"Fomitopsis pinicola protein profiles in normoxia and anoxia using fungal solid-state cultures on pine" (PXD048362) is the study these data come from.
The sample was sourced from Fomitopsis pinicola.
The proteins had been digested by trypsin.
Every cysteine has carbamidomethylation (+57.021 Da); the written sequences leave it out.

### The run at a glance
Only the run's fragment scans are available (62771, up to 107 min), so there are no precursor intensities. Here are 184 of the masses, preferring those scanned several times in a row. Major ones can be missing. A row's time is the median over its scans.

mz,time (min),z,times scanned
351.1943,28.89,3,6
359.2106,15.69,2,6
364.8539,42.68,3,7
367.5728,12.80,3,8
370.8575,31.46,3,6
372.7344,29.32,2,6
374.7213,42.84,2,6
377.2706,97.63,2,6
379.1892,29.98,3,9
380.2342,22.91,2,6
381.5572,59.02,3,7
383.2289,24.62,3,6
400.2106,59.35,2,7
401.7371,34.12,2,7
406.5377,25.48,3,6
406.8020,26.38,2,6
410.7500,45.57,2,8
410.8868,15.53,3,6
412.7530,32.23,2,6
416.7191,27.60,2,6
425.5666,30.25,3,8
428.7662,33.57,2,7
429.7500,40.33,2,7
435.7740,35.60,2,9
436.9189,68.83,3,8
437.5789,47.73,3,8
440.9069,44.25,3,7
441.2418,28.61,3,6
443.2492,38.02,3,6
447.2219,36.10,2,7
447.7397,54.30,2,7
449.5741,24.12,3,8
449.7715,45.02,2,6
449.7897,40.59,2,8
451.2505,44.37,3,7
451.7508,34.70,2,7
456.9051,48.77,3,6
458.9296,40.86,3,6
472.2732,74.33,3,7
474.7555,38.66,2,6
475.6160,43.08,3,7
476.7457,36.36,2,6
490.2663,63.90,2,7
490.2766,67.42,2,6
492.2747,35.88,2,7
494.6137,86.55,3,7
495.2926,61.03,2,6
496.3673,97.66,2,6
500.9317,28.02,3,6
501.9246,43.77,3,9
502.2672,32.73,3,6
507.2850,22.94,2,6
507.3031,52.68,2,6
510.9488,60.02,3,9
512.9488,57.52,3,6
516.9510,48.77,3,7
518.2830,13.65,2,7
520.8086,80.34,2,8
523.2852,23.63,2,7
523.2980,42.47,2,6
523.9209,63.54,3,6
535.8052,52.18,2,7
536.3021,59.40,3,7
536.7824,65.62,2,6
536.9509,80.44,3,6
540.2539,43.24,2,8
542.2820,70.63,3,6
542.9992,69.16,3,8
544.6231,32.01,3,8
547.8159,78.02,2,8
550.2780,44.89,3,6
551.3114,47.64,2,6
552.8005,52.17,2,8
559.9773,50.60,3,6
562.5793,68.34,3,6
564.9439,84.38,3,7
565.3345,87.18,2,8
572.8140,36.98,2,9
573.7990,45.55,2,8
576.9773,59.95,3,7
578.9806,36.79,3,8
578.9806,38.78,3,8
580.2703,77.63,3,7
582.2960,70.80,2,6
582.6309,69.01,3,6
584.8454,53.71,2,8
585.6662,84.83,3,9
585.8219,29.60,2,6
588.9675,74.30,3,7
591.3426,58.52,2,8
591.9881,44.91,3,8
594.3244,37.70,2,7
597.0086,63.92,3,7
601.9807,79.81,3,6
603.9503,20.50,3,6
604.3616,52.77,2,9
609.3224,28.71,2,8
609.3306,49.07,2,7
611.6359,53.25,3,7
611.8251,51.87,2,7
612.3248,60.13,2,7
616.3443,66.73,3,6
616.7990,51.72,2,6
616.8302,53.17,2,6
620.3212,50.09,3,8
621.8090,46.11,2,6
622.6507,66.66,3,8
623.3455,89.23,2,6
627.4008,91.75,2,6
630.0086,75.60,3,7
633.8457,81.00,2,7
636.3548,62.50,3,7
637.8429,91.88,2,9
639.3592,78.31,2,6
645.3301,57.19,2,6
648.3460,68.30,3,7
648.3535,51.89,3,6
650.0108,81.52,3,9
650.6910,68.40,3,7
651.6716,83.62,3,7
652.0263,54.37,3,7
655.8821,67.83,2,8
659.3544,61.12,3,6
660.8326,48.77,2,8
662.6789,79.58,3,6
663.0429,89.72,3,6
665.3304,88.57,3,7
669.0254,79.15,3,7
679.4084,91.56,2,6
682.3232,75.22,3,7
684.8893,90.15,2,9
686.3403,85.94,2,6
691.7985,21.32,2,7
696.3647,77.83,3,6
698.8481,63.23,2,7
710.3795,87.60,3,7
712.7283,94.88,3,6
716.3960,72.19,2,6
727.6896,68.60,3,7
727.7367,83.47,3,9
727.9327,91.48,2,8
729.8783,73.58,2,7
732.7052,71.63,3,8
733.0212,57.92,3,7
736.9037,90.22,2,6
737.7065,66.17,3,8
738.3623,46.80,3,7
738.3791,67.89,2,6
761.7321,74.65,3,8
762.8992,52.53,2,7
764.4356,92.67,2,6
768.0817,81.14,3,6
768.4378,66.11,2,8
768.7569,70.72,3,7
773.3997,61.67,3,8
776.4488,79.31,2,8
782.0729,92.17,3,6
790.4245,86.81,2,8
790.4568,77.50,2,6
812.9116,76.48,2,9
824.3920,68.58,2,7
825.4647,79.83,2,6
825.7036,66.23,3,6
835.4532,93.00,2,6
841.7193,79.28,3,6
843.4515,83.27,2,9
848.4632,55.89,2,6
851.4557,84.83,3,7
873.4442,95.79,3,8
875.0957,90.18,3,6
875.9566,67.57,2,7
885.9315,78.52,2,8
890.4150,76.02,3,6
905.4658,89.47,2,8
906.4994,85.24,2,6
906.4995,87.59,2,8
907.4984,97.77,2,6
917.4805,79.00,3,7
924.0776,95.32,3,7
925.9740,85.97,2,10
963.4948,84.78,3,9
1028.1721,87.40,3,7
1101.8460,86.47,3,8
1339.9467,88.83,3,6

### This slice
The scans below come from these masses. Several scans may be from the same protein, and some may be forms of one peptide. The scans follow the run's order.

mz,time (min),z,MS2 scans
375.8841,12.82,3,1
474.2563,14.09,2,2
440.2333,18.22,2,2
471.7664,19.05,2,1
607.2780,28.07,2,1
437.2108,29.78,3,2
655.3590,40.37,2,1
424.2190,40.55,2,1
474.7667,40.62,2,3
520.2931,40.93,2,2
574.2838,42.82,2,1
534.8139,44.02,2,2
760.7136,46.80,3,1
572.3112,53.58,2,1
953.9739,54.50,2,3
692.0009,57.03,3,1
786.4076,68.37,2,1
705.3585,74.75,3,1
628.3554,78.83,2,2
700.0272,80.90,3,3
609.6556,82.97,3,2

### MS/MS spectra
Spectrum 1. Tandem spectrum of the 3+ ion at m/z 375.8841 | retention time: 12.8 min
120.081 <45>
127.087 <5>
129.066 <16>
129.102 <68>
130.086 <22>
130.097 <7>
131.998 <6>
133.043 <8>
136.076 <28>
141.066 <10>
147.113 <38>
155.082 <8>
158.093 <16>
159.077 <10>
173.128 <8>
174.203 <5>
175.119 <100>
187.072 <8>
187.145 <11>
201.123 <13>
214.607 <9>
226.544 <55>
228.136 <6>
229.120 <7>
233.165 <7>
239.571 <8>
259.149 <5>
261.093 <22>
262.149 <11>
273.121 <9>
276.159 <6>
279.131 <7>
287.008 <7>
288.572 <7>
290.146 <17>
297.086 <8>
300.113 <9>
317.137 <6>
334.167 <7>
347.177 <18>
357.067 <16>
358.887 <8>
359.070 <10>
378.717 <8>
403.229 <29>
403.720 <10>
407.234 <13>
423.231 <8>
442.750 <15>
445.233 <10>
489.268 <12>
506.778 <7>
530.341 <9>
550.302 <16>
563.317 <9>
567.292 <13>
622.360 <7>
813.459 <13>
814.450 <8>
Assignment: LGAAGPEQVRK (0.90)
Protein: TPR-like protein (FOMPIDRAFT_1047733, S8EHH3, Fomitopsis schrenkii)
Interpreted peaks:
y1+ 147.113
y4+ 530.341
y6++ 378.717
y7+ 813.459
y7++ 407.234
y8++ 442.750
y10++ 506.778
y1-H2O+ 129.102
y1-NH3+ 130.086

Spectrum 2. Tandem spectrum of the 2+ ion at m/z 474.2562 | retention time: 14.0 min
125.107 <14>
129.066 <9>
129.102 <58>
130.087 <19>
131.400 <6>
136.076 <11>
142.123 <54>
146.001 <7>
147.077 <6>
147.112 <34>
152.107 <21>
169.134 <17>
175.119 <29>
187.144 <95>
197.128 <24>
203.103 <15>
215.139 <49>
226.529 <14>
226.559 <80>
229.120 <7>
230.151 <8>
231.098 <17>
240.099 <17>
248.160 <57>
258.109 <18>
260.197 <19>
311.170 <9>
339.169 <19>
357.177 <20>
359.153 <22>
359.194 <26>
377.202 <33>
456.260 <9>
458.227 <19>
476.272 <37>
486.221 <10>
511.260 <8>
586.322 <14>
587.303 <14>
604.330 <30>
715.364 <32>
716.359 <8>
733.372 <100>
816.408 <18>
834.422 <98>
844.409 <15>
Assignment: LTEQVETK (0.99)
Protein: RanBD1 domain-containing protein (FOMPIDRAFT_1026500, S8F3M4, Fomitopsis schrenkii)
Interpreted peaks:
y1+ 147.112
y2+ 248.160
y3+ 377.202
y4+ 476.272
y5+ 604.330
y6+ 733.372
y7+ 834.422
b2+ 215.139
y1-H2O+ 129.102
y1-NH3+ 130.087
y2-H2O+ 230.151
y3-H2O+ 359.194
y5-H2O+ 586.322
y5-NH3+ 587.303
y6-H2O+ 715.364
y7-H2O+ 816.408
b2-H2O+ 197.128
a2+ 187.144
internal TE-CO 203.103
internal VE 229.120
internal TE 231.098
internal EQ-H2O 240.099
internal EQ 258.109
internal EQV 357.177
internal TEQ 359.153
internal TEQV 458.227
internal EQVE 486.221

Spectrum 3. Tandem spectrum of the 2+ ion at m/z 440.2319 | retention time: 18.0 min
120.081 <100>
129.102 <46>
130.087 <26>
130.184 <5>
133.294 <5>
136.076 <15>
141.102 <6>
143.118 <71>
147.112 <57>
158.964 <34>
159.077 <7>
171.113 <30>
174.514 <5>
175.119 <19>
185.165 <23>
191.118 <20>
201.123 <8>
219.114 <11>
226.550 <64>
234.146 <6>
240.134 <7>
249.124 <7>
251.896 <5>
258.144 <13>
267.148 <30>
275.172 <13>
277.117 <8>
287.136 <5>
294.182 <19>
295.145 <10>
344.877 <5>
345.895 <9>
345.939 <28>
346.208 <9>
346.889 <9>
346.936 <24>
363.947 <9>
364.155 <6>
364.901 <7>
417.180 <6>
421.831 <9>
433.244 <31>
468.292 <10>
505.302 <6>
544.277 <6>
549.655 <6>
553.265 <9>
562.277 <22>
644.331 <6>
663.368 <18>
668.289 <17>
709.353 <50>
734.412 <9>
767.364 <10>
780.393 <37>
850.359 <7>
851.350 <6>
Assignment: VAFESAQK (0.99)
Protein: RanBD1 domain-containing protein (FOMPIDRAFT_1026500, S8F3M4, Fomitopsis schrenkii)
Interpreted peaks:
y1+ 147.112
y2+ 275.172
y3+ 346.208
y4+ 433.244
y5+ 562.277
y6+ 709.353
y7+ 780.393
b2+ 171.113
y1-H2O+ 129.102
y1-NH3+ 130.087
y2-NH3+ 258.144
y5-H2O+ 544.277
a2+ 143.118
internal SA 159.077
internal AF-CO 191.118
internal AF 219.114
internal FE-CO 249.124
internal FE 277.117
internal SAQ 287.136
Imm-F 120.081

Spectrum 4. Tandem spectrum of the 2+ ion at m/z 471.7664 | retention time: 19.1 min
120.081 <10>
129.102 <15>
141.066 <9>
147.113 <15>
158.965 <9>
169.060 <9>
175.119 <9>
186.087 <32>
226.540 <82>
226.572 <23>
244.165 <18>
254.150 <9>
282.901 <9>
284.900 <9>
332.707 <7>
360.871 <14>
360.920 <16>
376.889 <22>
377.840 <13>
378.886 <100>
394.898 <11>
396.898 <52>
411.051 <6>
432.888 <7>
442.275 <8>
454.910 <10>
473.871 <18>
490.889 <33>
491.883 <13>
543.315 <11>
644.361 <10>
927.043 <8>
Assignment: ANITTPTPK (0.50) or ANLTTPTPK (0.50)
Protein: Very-long-chain 3-oxoacyl-CoA reductase (FOMPIDRAFT_158220, S8F3G4, Fomitopsis schrenkii)
Interpreted peaks (best match):
y1+ 147.113
y2+ 244.165
y5+ 543.315
y6+ 644.361
b2+ 186.087
y1-H2O+ 129.102
b2-NH3+ 169.060

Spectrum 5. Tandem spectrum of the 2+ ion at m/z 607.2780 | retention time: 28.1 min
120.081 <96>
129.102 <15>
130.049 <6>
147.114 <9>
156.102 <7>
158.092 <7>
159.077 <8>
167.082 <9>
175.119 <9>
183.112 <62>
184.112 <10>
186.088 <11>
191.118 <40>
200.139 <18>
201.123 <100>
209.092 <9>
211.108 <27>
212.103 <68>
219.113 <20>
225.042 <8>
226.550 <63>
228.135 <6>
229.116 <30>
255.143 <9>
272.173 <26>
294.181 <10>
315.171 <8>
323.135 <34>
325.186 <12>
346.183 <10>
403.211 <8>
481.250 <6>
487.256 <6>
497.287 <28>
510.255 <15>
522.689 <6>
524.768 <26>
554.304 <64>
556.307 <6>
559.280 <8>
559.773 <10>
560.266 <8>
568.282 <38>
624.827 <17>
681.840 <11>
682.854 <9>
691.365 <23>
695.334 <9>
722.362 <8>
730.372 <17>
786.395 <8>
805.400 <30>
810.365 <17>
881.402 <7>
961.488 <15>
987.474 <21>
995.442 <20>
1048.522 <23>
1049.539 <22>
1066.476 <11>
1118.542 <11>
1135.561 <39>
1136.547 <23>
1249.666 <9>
Assignment: FANADNASEFK (0.99)
Protein: RanBD1 domain-containing protein (FOMPIDRAFT_1026500, S8F3M4, Fomitopsis schrenkii)
Interpreted peaks:
y1+ 147.114
y2+ 294.181
y4+ 510.255
y6+ 695.334
y7+ 810.365
y8+ 881.402
y9+ 995.442
y10+ 1066.476
b2+ 219.113
y1-H2O+ 129.102
a2+ 191.118
Imm-F 120.081
Further peaks fit a co-eluting peptide: EVEPNLSSGVNHGPGAPR (3+, m/z 606.30): y1+ 175.119, b2+ 229.116, y2+ 272.173, y5+ 497.287, y6+ 554.304, y7+ 691.365, y12+ 1135.561

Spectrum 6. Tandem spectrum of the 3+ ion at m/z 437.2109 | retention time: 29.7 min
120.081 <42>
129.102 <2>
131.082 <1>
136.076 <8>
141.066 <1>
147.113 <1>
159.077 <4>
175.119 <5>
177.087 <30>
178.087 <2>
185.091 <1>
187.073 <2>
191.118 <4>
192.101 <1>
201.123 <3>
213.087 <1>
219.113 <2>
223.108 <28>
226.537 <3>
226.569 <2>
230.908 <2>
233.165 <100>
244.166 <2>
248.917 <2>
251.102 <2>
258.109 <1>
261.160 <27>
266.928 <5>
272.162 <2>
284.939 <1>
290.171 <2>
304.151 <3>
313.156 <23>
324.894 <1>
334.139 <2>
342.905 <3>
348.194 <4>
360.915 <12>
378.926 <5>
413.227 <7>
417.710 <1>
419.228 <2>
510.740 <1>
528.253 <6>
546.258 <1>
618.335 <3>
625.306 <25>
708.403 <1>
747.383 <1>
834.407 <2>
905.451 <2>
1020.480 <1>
Assignment: FAADASEWKER (0.99)
Protein: RanBD1 domain-containing protein (FOMPIDRAFT_1026500, S8F3M4, Fomitopsis schrenkii)
Interpreted peaks:
y1+ 175.119
y4+ 618.335
y5+ 747.383
y6+ 834.407
y6++ 417.710
y7+ 905.451
y8+ 1020.480
y8++ 510.740
y9++ 546.258
b2+ 219.113
a2+ 191.118
Imm-F 120.081

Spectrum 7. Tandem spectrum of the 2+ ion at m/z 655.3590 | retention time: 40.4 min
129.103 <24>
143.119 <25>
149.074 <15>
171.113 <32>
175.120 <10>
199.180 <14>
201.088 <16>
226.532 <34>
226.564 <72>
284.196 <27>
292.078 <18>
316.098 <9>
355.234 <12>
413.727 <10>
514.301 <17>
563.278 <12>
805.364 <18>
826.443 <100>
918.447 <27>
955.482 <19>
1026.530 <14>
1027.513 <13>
Assignment: AVLAEPSQPEIR (0.99)
Protein: TPR-like protein (FOMPIDRAFT_1047733, S8EHH3, Fomitopsis schrenkii)
Interpreted peaks:
y1+ 175.120
y4+ 514.301
y7+ 826.443
y7++ 413.727
y8+ 955.482
y9+ 1026.530
b2+ 171.113
b3+ 284.196
b4+ 355.234
a2+ 143.119
internal AE 201.088

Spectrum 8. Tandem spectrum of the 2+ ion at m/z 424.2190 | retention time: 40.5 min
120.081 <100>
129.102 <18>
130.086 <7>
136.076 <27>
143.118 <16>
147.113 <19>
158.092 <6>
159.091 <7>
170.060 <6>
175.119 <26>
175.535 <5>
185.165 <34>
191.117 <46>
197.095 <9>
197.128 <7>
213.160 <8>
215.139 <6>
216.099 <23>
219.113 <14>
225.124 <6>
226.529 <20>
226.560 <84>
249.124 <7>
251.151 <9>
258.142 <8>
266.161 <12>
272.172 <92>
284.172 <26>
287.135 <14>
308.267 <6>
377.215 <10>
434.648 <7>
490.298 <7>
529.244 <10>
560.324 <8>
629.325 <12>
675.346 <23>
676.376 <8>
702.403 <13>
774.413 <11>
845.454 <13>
Assignment: unknown

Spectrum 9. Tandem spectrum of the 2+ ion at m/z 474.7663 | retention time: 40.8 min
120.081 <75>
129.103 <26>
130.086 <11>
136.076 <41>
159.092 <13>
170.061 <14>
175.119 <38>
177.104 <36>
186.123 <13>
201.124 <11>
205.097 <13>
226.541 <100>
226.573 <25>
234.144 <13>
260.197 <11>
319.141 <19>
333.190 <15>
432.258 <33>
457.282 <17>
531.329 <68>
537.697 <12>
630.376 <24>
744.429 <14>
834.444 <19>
Assignment: GFNVVVSAR (0.99)
Protein: Very-long-chain 3-oxoacyl-CoA reductase (FOMPIDRAFT_158220, S8F3G4, Fomitopsis schrenkii)
Interpreted peaks:
y1+ 175.119
y3+ 333.190
y4+ 432.258
y5+ 531.329
y7+ 744.429
b2+ 205.097
b3+ 319.141
a2+ 177.104
Imm-F 120.081

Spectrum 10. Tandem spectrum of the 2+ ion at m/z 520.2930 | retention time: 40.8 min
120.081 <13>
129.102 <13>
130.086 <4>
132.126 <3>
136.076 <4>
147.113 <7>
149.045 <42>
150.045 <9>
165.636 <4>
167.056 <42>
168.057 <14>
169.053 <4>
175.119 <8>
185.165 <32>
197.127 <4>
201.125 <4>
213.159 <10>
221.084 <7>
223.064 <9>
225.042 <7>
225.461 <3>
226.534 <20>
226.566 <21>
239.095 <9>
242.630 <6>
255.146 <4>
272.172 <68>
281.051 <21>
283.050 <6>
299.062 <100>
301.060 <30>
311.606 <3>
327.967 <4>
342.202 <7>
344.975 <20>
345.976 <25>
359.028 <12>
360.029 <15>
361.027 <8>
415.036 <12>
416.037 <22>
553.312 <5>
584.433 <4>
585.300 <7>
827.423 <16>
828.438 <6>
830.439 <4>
Assignment: LVELTPDPR (0.99)
Protein: Intradiol ring-cleavage dioxygenases domain-containing protein (FOMPIDRAFT_1153495, S8DN30, Fomitopsis schrenkii)
Interpreted peaks:
y1+ 175.119
y2+ 272.172
y4++ 242.630
y5+ 585.300
y7+ 827.423
b2+ 213.159
b3+ 342.202
y2-NH3+ 255.146
a2+ 185.165

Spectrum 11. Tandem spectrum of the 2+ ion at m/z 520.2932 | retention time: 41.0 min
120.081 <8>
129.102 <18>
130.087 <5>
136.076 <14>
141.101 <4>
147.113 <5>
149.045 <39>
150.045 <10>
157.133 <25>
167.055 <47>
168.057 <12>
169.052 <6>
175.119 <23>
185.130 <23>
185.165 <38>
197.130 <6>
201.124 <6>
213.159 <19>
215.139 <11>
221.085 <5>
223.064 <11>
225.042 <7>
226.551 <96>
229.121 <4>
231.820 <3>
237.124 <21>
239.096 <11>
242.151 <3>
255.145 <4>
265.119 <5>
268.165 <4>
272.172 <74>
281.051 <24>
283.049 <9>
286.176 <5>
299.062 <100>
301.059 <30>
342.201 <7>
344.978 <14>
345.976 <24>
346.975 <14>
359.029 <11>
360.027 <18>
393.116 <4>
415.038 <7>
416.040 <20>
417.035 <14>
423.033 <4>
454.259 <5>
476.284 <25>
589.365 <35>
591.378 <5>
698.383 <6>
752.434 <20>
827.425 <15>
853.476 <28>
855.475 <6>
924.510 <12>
The same precursor as scan 10 and at about the same time. The peaks in common include scan 10's b2+, b3+, y1+, y2+ and y7+.
Assignment: LVELTPDPR (0.95)
Protein: Intradiol ring-cleavage dioxygenases domain-containing protein (FOMPIDRAFT_1153495, S8DN30, Fomitopsis schrenkii)
Interpreted peaks:
y1+ 175.119
y2+ 272.172
y6+ 698.383
y7+ 827.425
b2+ 213.159
b3+ 342.201
y2-NH3+ 255.145
a2+ 185.165
Further peaks fit a co-eluting peptide: LATYITTVR (2+, m/z 519.30): b2+ 185.130, b3+ 286.176, y4+ 476.284, y5+ 589.365, y6+ 752.434, y7+ 853.476, y8+ 924.510

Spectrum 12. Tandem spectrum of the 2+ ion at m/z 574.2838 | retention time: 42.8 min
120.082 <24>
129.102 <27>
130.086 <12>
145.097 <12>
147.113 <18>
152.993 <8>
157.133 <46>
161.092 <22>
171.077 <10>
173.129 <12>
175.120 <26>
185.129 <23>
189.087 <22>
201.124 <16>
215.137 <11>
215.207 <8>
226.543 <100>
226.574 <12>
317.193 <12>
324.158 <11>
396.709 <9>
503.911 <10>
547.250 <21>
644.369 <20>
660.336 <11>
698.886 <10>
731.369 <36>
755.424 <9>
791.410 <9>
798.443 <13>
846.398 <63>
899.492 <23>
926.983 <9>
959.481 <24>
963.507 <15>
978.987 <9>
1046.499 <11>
Assignment: TSLDALDDAAR (0.99)
Protein: TPR-like protein (FOMPIDRAFT_1047733, S8EHH3, Fomitopsis schrenkii)
Interpreted peaks:
y1+ 175.120
y3+ 317.193
y5+ 547.250
y6+ 660.336
y7+ 731.369
y8+ 846.398
y9+ 959.481
b2+ 189.087
b2-H2O+ 171.077
a2+ 161.092

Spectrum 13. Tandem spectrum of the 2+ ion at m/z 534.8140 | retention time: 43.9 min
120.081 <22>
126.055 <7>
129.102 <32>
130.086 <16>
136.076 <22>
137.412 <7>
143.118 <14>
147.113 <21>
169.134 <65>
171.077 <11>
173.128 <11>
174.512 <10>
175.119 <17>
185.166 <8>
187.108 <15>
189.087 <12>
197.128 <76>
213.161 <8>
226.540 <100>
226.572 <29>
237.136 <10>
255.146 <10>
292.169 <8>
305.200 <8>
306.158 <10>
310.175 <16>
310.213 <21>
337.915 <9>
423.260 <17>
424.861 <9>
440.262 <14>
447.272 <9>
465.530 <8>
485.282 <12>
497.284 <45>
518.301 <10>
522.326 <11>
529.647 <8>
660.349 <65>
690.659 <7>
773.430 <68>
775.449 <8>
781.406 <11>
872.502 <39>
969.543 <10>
Assignment: VPVLYGPAPR (0.99)
Protein: NAD-binding protein (FOMPIDRAFT_152547, S8DP35, Fomitopsis schrenkii)
Interpreted peaks:
y1+ 175.119
y4+ 440.262
y5+ 497.284
y6+ 660.349
y7+ 773.430
y8+ 872.502
y9+ 969.543
y9++ 485.282
b2+ 197.128
y2-NH3+ 255.146
a2+ 169.134
internal VL-CO 185.166
internal VL 213.161
internal PVL 310.213
Imm-Y 136.076

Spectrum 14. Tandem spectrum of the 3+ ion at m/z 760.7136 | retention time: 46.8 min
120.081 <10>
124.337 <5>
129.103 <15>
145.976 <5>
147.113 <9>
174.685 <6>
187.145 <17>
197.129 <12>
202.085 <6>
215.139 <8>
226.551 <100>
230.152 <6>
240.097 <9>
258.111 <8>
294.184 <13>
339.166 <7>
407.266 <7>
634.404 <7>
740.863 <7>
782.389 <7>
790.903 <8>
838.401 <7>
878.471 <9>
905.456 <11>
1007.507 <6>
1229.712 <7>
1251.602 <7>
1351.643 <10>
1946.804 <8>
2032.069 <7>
Assignment: LTEQVETKTNEEDEQVLFK (0.99)
Protein: RanBD1 domain-containing protein (FOMPIDRAFT_1026500, S8F3M4, Fomitopsis schrenkii)
Interpreted peaks:
y1+ 147.113
y2+ 294.184
y3+ 407.266
y5+ 634.404
y7+ 878.471
y8+ 1007.507
y11+ 1351.643
y13++ 790.903
b2+ 215.139
y1-H2O+ 129.103
y13-NH3++ 782.389
b2-H2O+ 197.129
a2+ 187.145
Imm-F 120.081

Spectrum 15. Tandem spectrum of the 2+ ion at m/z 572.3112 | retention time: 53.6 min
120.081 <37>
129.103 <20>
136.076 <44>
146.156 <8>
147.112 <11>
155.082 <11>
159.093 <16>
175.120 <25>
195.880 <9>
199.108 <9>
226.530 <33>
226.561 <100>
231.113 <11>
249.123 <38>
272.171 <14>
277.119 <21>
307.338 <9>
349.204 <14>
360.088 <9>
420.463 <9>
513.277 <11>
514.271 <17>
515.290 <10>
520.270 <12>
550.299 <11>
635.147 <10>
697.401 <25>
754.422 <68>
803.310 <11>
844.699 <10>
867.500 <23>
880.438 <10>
Assignment: EFLGPSQLPR (0.99)
Protein: TPR-like protein (FOMPIDRAFT_1047733, S8EHH3, Fomitopsis schrenkii)
Interpreted peaks:
y1+ 175.120
y2+ 272.171
y6+ 697.401
y6++ 349.204
y7+ 754.422
y8+ 867.500
b2+ 277.119
a2+ 249.123
Imm-F 120.081

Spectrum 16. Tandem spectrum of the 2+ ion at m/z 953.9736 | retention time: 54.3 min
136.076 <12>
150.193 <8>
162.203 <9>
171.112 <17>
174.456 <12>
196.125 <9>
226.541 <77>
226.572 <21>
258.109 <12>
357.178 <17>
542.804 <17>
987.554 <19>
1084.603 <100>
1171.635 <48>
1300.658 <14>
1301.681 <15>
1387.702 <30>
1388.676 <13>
Assignment: VAADYSESPPTSETLAIR (0.90)
Protein: RanBD1 domain-containing protein (FOMPIDRAFT_1026500, S8F3M4, Fomitopsis schrenkii)
Interpreted peaks:
y9+ 987.554
y10+ 1084.603
y10++ 542.804
y11+ 1171.635
y12+ 1300.658
y13+ 1387.702
b2+ 171.112
b4+ 357.178
internal AAD 258.109
Imm-Y 136.076

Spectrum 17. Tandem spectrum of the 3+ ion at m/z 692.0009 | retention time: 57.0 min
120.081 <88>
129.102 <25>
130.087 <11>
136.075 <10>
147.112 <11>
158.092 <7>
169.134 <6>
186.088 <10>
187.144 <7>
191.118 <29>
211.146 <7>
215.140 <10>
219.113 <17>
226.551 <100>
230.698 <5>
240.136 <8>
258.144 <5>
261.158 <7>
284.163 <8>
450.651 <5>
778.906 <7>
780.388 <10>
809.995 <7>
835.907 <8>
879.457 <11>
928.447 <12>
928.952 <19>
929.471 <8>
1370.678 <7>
Relative to scan 5, the neutral mass is about 860.44 Da heavier. The peaks in common include that scan's b2+ and y1+. Shifted by that mass: that scan's y4+ to 1370.678 (y12+ here).
Assignment: FANADNASEFKVAFESAQK (0.90)
Protein: RanBD1 domain-containing protein (FOMPIDRAFT_1026500, S8F3M4, Fomitopsis schrenkii)
Interpreted peaks:
y1+ 147.112
y7+ 780.388
y8+ 879.457
y12+ 1370.678
y15++ 835.907
y17++ 928.447
b2+ 219.113
y1-H2O+ 129.102
y1-NH3+ 130.087
y2-NH3+ 258.144
a2+ 191.118
internal AN-CO 158.092
internal AN 186.088
Imm-F 120.081
y17++ M+1 928.952

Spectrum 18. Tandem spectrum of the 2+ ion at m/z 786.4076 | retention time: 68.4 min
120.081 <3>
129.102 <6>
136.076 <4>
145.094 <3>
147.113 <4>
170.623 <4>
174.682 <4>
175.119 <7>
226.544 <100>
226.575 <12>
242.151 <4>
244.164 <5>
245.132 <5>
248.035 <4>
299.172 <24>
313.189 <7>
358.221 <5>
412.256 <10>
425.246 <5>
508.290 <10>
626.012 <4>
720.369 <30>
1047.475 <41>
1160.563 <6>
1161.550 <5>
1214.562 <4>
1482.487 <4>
Assignment: VAQLLPDDPDYGLR (0.90)
Protein: TPR-like protein (FOMPIDRAFT_1047733, S8EHH3, Fomitopsis schrenkii)
Interpreted peaks:
y1+ 175.119
y4+ 508.290
y6+ 720.369
y9+ 1047.475
y10+ 1160.563
b3+ 299.172
b4+ 412.256
internal QL 242.151
internal AQL 313.189
Imm-Y 136.076

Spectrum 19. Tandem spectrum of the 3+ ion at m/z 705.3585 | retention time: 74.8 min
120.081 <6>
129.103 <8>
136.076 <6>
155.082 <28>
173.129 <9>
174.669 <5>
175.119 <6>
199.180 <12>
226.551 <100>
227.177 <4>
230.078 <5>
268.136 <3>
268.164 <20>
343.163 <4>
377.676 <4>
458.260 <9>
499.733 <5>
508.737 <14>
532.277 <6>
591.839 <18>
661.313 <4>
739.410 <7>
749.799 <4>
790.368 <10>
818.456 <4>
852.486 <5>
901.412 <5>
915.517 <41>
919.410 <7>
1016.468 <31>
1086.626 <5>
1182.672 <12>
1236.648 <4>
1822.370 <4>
Assignment: LLHFDIIM(+15.99)VPEEESQAAR (0.90)
Protein: Intradiol ring-cleavage dioxygenases domain-containing protein (FOMPIDRAFT_1153495, S8DN30, Fomitopsis schrenkii)
Interpreted peaks:
y1+ 175.119
y5+ 532.277
y7+ 790.368
y8+ 919.410
y9+ 1016.468
y9++ 508.737
b2+ 227.177
b6+ 739.410
b7+ 852.486
y8-H2O+ 901.412
y9-H2O++ 499.733
a2+ 199.180
Imm-F 120.081

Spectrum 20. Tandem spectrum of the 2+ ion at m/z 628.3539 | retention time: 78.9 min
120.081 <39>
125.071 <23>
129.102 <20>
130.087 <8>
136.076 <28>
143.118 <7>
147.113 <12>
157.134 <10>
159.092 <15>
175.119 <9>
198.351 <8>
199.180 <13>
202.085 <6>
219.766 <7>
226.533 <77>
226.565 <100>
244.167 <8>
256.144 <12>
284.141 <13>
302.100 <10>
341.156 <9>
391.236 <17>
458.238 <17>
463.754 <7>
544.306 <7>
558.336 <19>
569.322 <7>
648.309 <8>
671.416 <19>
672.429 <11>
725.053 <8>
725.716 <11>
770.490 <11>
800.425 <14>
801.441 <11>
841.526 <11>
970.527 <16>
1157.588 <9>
Assignment: DGELAVLGVVGAR (0.90)
Protein: NAD-binding protein (FOMPIDRAFT_152547, S8DP35, Fomitopsis schrenkii)
Interpreted peaks:
y1+ 175.119
y6+ 558.336
y7+ 671.416
y8+ 770.490
y9+ 841.526
b3+ 302.100

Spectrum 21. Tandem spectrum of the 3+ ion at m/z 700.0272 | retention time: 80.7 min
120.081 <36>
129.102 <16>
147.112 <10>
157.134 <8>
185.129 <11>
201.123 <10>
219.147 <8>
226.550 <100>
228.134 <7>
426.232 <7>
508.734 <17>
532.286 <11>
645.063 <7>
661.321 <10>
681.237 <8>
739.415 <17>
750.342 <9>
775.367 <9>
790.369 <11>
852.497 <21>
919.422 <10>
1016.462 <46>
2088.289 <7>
Compared with scan 19, the neutral mass is about 15.99 Da lighter. Recurring here: that scan's b6+, b7+, y5+, y7+, y8+, y9+ and y9++.
Assignment: LLHFDIIMVPEEESQAAR (0.90)
Protein: Intradiol ring-cleavage dioxygenases domain-containing protein (FOMPIDRAFT_1153495, S8DN30, Fomitopsis schrenkii)
Interpreted peaks:
y5+ 532.286
y6+ 661.321
y7+ 790.369
y8+ 919.422
y9+ 1016.462
y9++ 508.734
b6+ 739.415
b7+ 852.497
Imm-F 120.081

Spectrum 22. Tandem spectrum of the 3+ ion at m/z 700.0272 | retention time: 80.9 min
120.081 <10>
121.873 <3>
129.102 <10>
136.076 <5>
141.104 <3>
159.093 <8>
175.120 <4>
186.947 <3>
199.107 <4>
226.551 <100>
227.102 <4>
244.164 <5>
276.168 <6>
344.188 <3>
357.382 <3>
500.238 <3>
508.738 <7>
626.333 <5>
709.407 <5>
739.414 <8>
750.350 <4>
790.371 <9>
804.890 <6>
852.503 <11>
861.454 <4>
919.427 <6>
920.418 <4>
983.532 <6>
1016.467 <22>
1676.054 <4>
The same precursor as scan 21 and at about the same time. The peaks in common include scan 21's b6+, b7+, y7+, y9+ and y9++.
Assignment: LLHFDIIMVPEEESQAAR (0.90)
Protein: Intradiol ring-cleavage dioxygenases domain-containing protein (FOMPIDRAFT_1153495, S8DN30, Fomitopsis schrenkii)
Interpreted peaks:
y1+ 175.120
y7+ 790.371
y9+ 1016.467
y9++ 508.738
b5+ 626.333
b6+ 739.414
b7+ 852.503
b8+ 983.532
Imm-F 120.081

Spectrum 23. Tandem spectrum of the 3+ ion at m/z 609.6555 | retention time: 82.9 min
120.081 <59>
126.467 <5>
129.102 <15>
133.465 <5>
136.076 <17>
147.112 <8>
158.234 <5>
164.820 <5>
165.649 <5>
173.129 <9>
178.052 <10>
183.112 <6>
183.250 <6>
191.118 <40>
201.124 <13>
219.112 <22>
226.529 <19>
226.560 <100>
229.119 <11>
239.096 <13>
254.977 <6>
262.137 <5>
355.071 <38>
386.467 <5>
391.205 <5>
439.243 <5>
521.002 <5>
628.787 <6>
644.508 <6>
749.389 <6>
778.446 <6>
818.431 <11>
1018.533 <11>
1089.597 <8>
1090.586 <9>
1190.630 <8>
Assignment: AFLSAFTASLAEEVKDK (0.90)
Protein: Very-long-chain 3-oxoacyl-CoA reductase (FOMPIDRAFT_158220, S8F3G4, Fomitopsis schrenkii)
Interpreted peaks:
y1+ 147.112
y2+ 262.137
y7+ 818.431
y9+ 1018.533
y10+ 1089.597
y11+ 1190.630
b2+ 219.112
y1-H2O+ 129.102
a2+ 191.118
Imm-F 120.081

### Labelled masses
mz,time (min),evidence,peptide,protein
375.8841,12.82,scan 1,LGAAGPEQVRK,TPR-like protein (S8EHH3)
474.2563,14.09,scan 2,LTEQVETK,RanBD1 domain-containing protein (S8F3M4)
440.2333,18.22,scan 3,VAFESAQK,RanBD1 domain-containing protein (S8F3M4)
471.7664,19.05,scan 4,ANITTPTPK (I or L uncertain),Very-long-chain 3-oxoacyl-CoA reductase (S8F3G4)
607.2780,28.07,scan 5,FANADNASEFK,RanBD1 domain-containing protein (S8F3M4)
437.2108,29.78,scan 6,FAADASEWKER,RanBD1 domain-containing protein (S8F3M4)
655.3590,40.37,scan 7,AVLAEPSQPEIR,TPR-like protein (S8EHH3)
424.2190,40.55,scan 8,unknown,-
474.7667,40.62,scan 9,GFNVVVSAR,Very-long-chain 3-oxoacyl-CoA reductase (S8F3G4)
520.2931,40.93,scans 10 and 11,LVELTPDPR,Intradiol ring-cleavage dioxygenases domain-containing protein (S8DN30)
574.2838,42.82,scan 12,TSLDALDDAAR,TPR-like protein (S8EHH3)
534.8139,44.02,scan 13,VPVLYGPAPR,NAD-binding protein (S8DP35)
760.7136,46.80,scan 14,LTEQVETKTNEEDEQVLFK,RanBD1 domain-containing protein (S8F3M4)
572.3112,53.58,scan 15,EFLGPSQLPR,TPR-like protein (S8EHH3)
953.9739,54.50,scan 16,VAADYSESPPTSETLAIR,RanBD1 domain-containing protein (S8F3M4)
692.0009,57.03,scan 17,FANADNASEFKVAFESAQK,RanBD1 domain-containing protein (S8F3M4)
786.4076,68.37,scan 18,VAQLLPDDPDYGLR,TPR-like protein (S8EHH3)
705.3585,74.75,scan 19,LLHFDIIM(+15.99)VPEEESQAAR,Intradiol ring-cleavage dioxygenases domain-containing protein (S8DN30)
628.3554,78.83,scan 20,DGELAVLGVVGAR,NAD-binding protein (S8DP35)
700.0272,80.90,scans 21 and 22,LLHFDIIMVPEEESQAAR,Intradiol ring-cleavage dioxygenases domain-containing protein (S8DN30)
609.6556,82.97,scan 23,AFLSAFTASLAEEVKDK,Very-long-chain 3-oxoacyl-CoA reductase (S8F3G4)

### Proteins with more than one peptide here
- Scans 1, 7, 12, 15 and 18: 5 peptides of TPR-like protein (FOMPIDRAFT_1047733, S8EHH3, Fomitopsis schrenkii). These scans cover residues 207-217, 222-231, 488-501, 905-915 and 1341-1352 of its 1446 residues.
- Scans 2, 3, 5, 6, 14, 16 and 17: 7 peptides of RanBD1 domain-containing protein (FOMPIDRAFT_1026500, S8F3M4, Fomitopsis schrenkii). These scans cover residues 25-43, 51-61 and 115-151 of its 205 residues.
- Scans 4, 9 and 23: 3 peptides of Very-long-chain 3-oxoacyl-CoA reductase (FOMPIDRAFT_158220, S8F3G4, Fomitopsis schrenkii). These scans cover residues 77-85, 216-232 and 254-262 of its 335 residues.
- Scans 10, 11, 19, 21 and 22: 2 peptides of Intradiol ring-cleavage dioxygenases domain-containing protein (FOMPIDRAFT_1153495, S8DN30, Fomitopsis schrenkii). These scans cover residues 3-11 and 265-282 of its 297 residues.
- Scans 13 and 20: 2 peptides of NAD-binding protein (FOMPIDRAFT_152547, S8DP35, Fomitopsis schrenkii). These scans cover residues 137-149 and 155-164 of its 302 residues.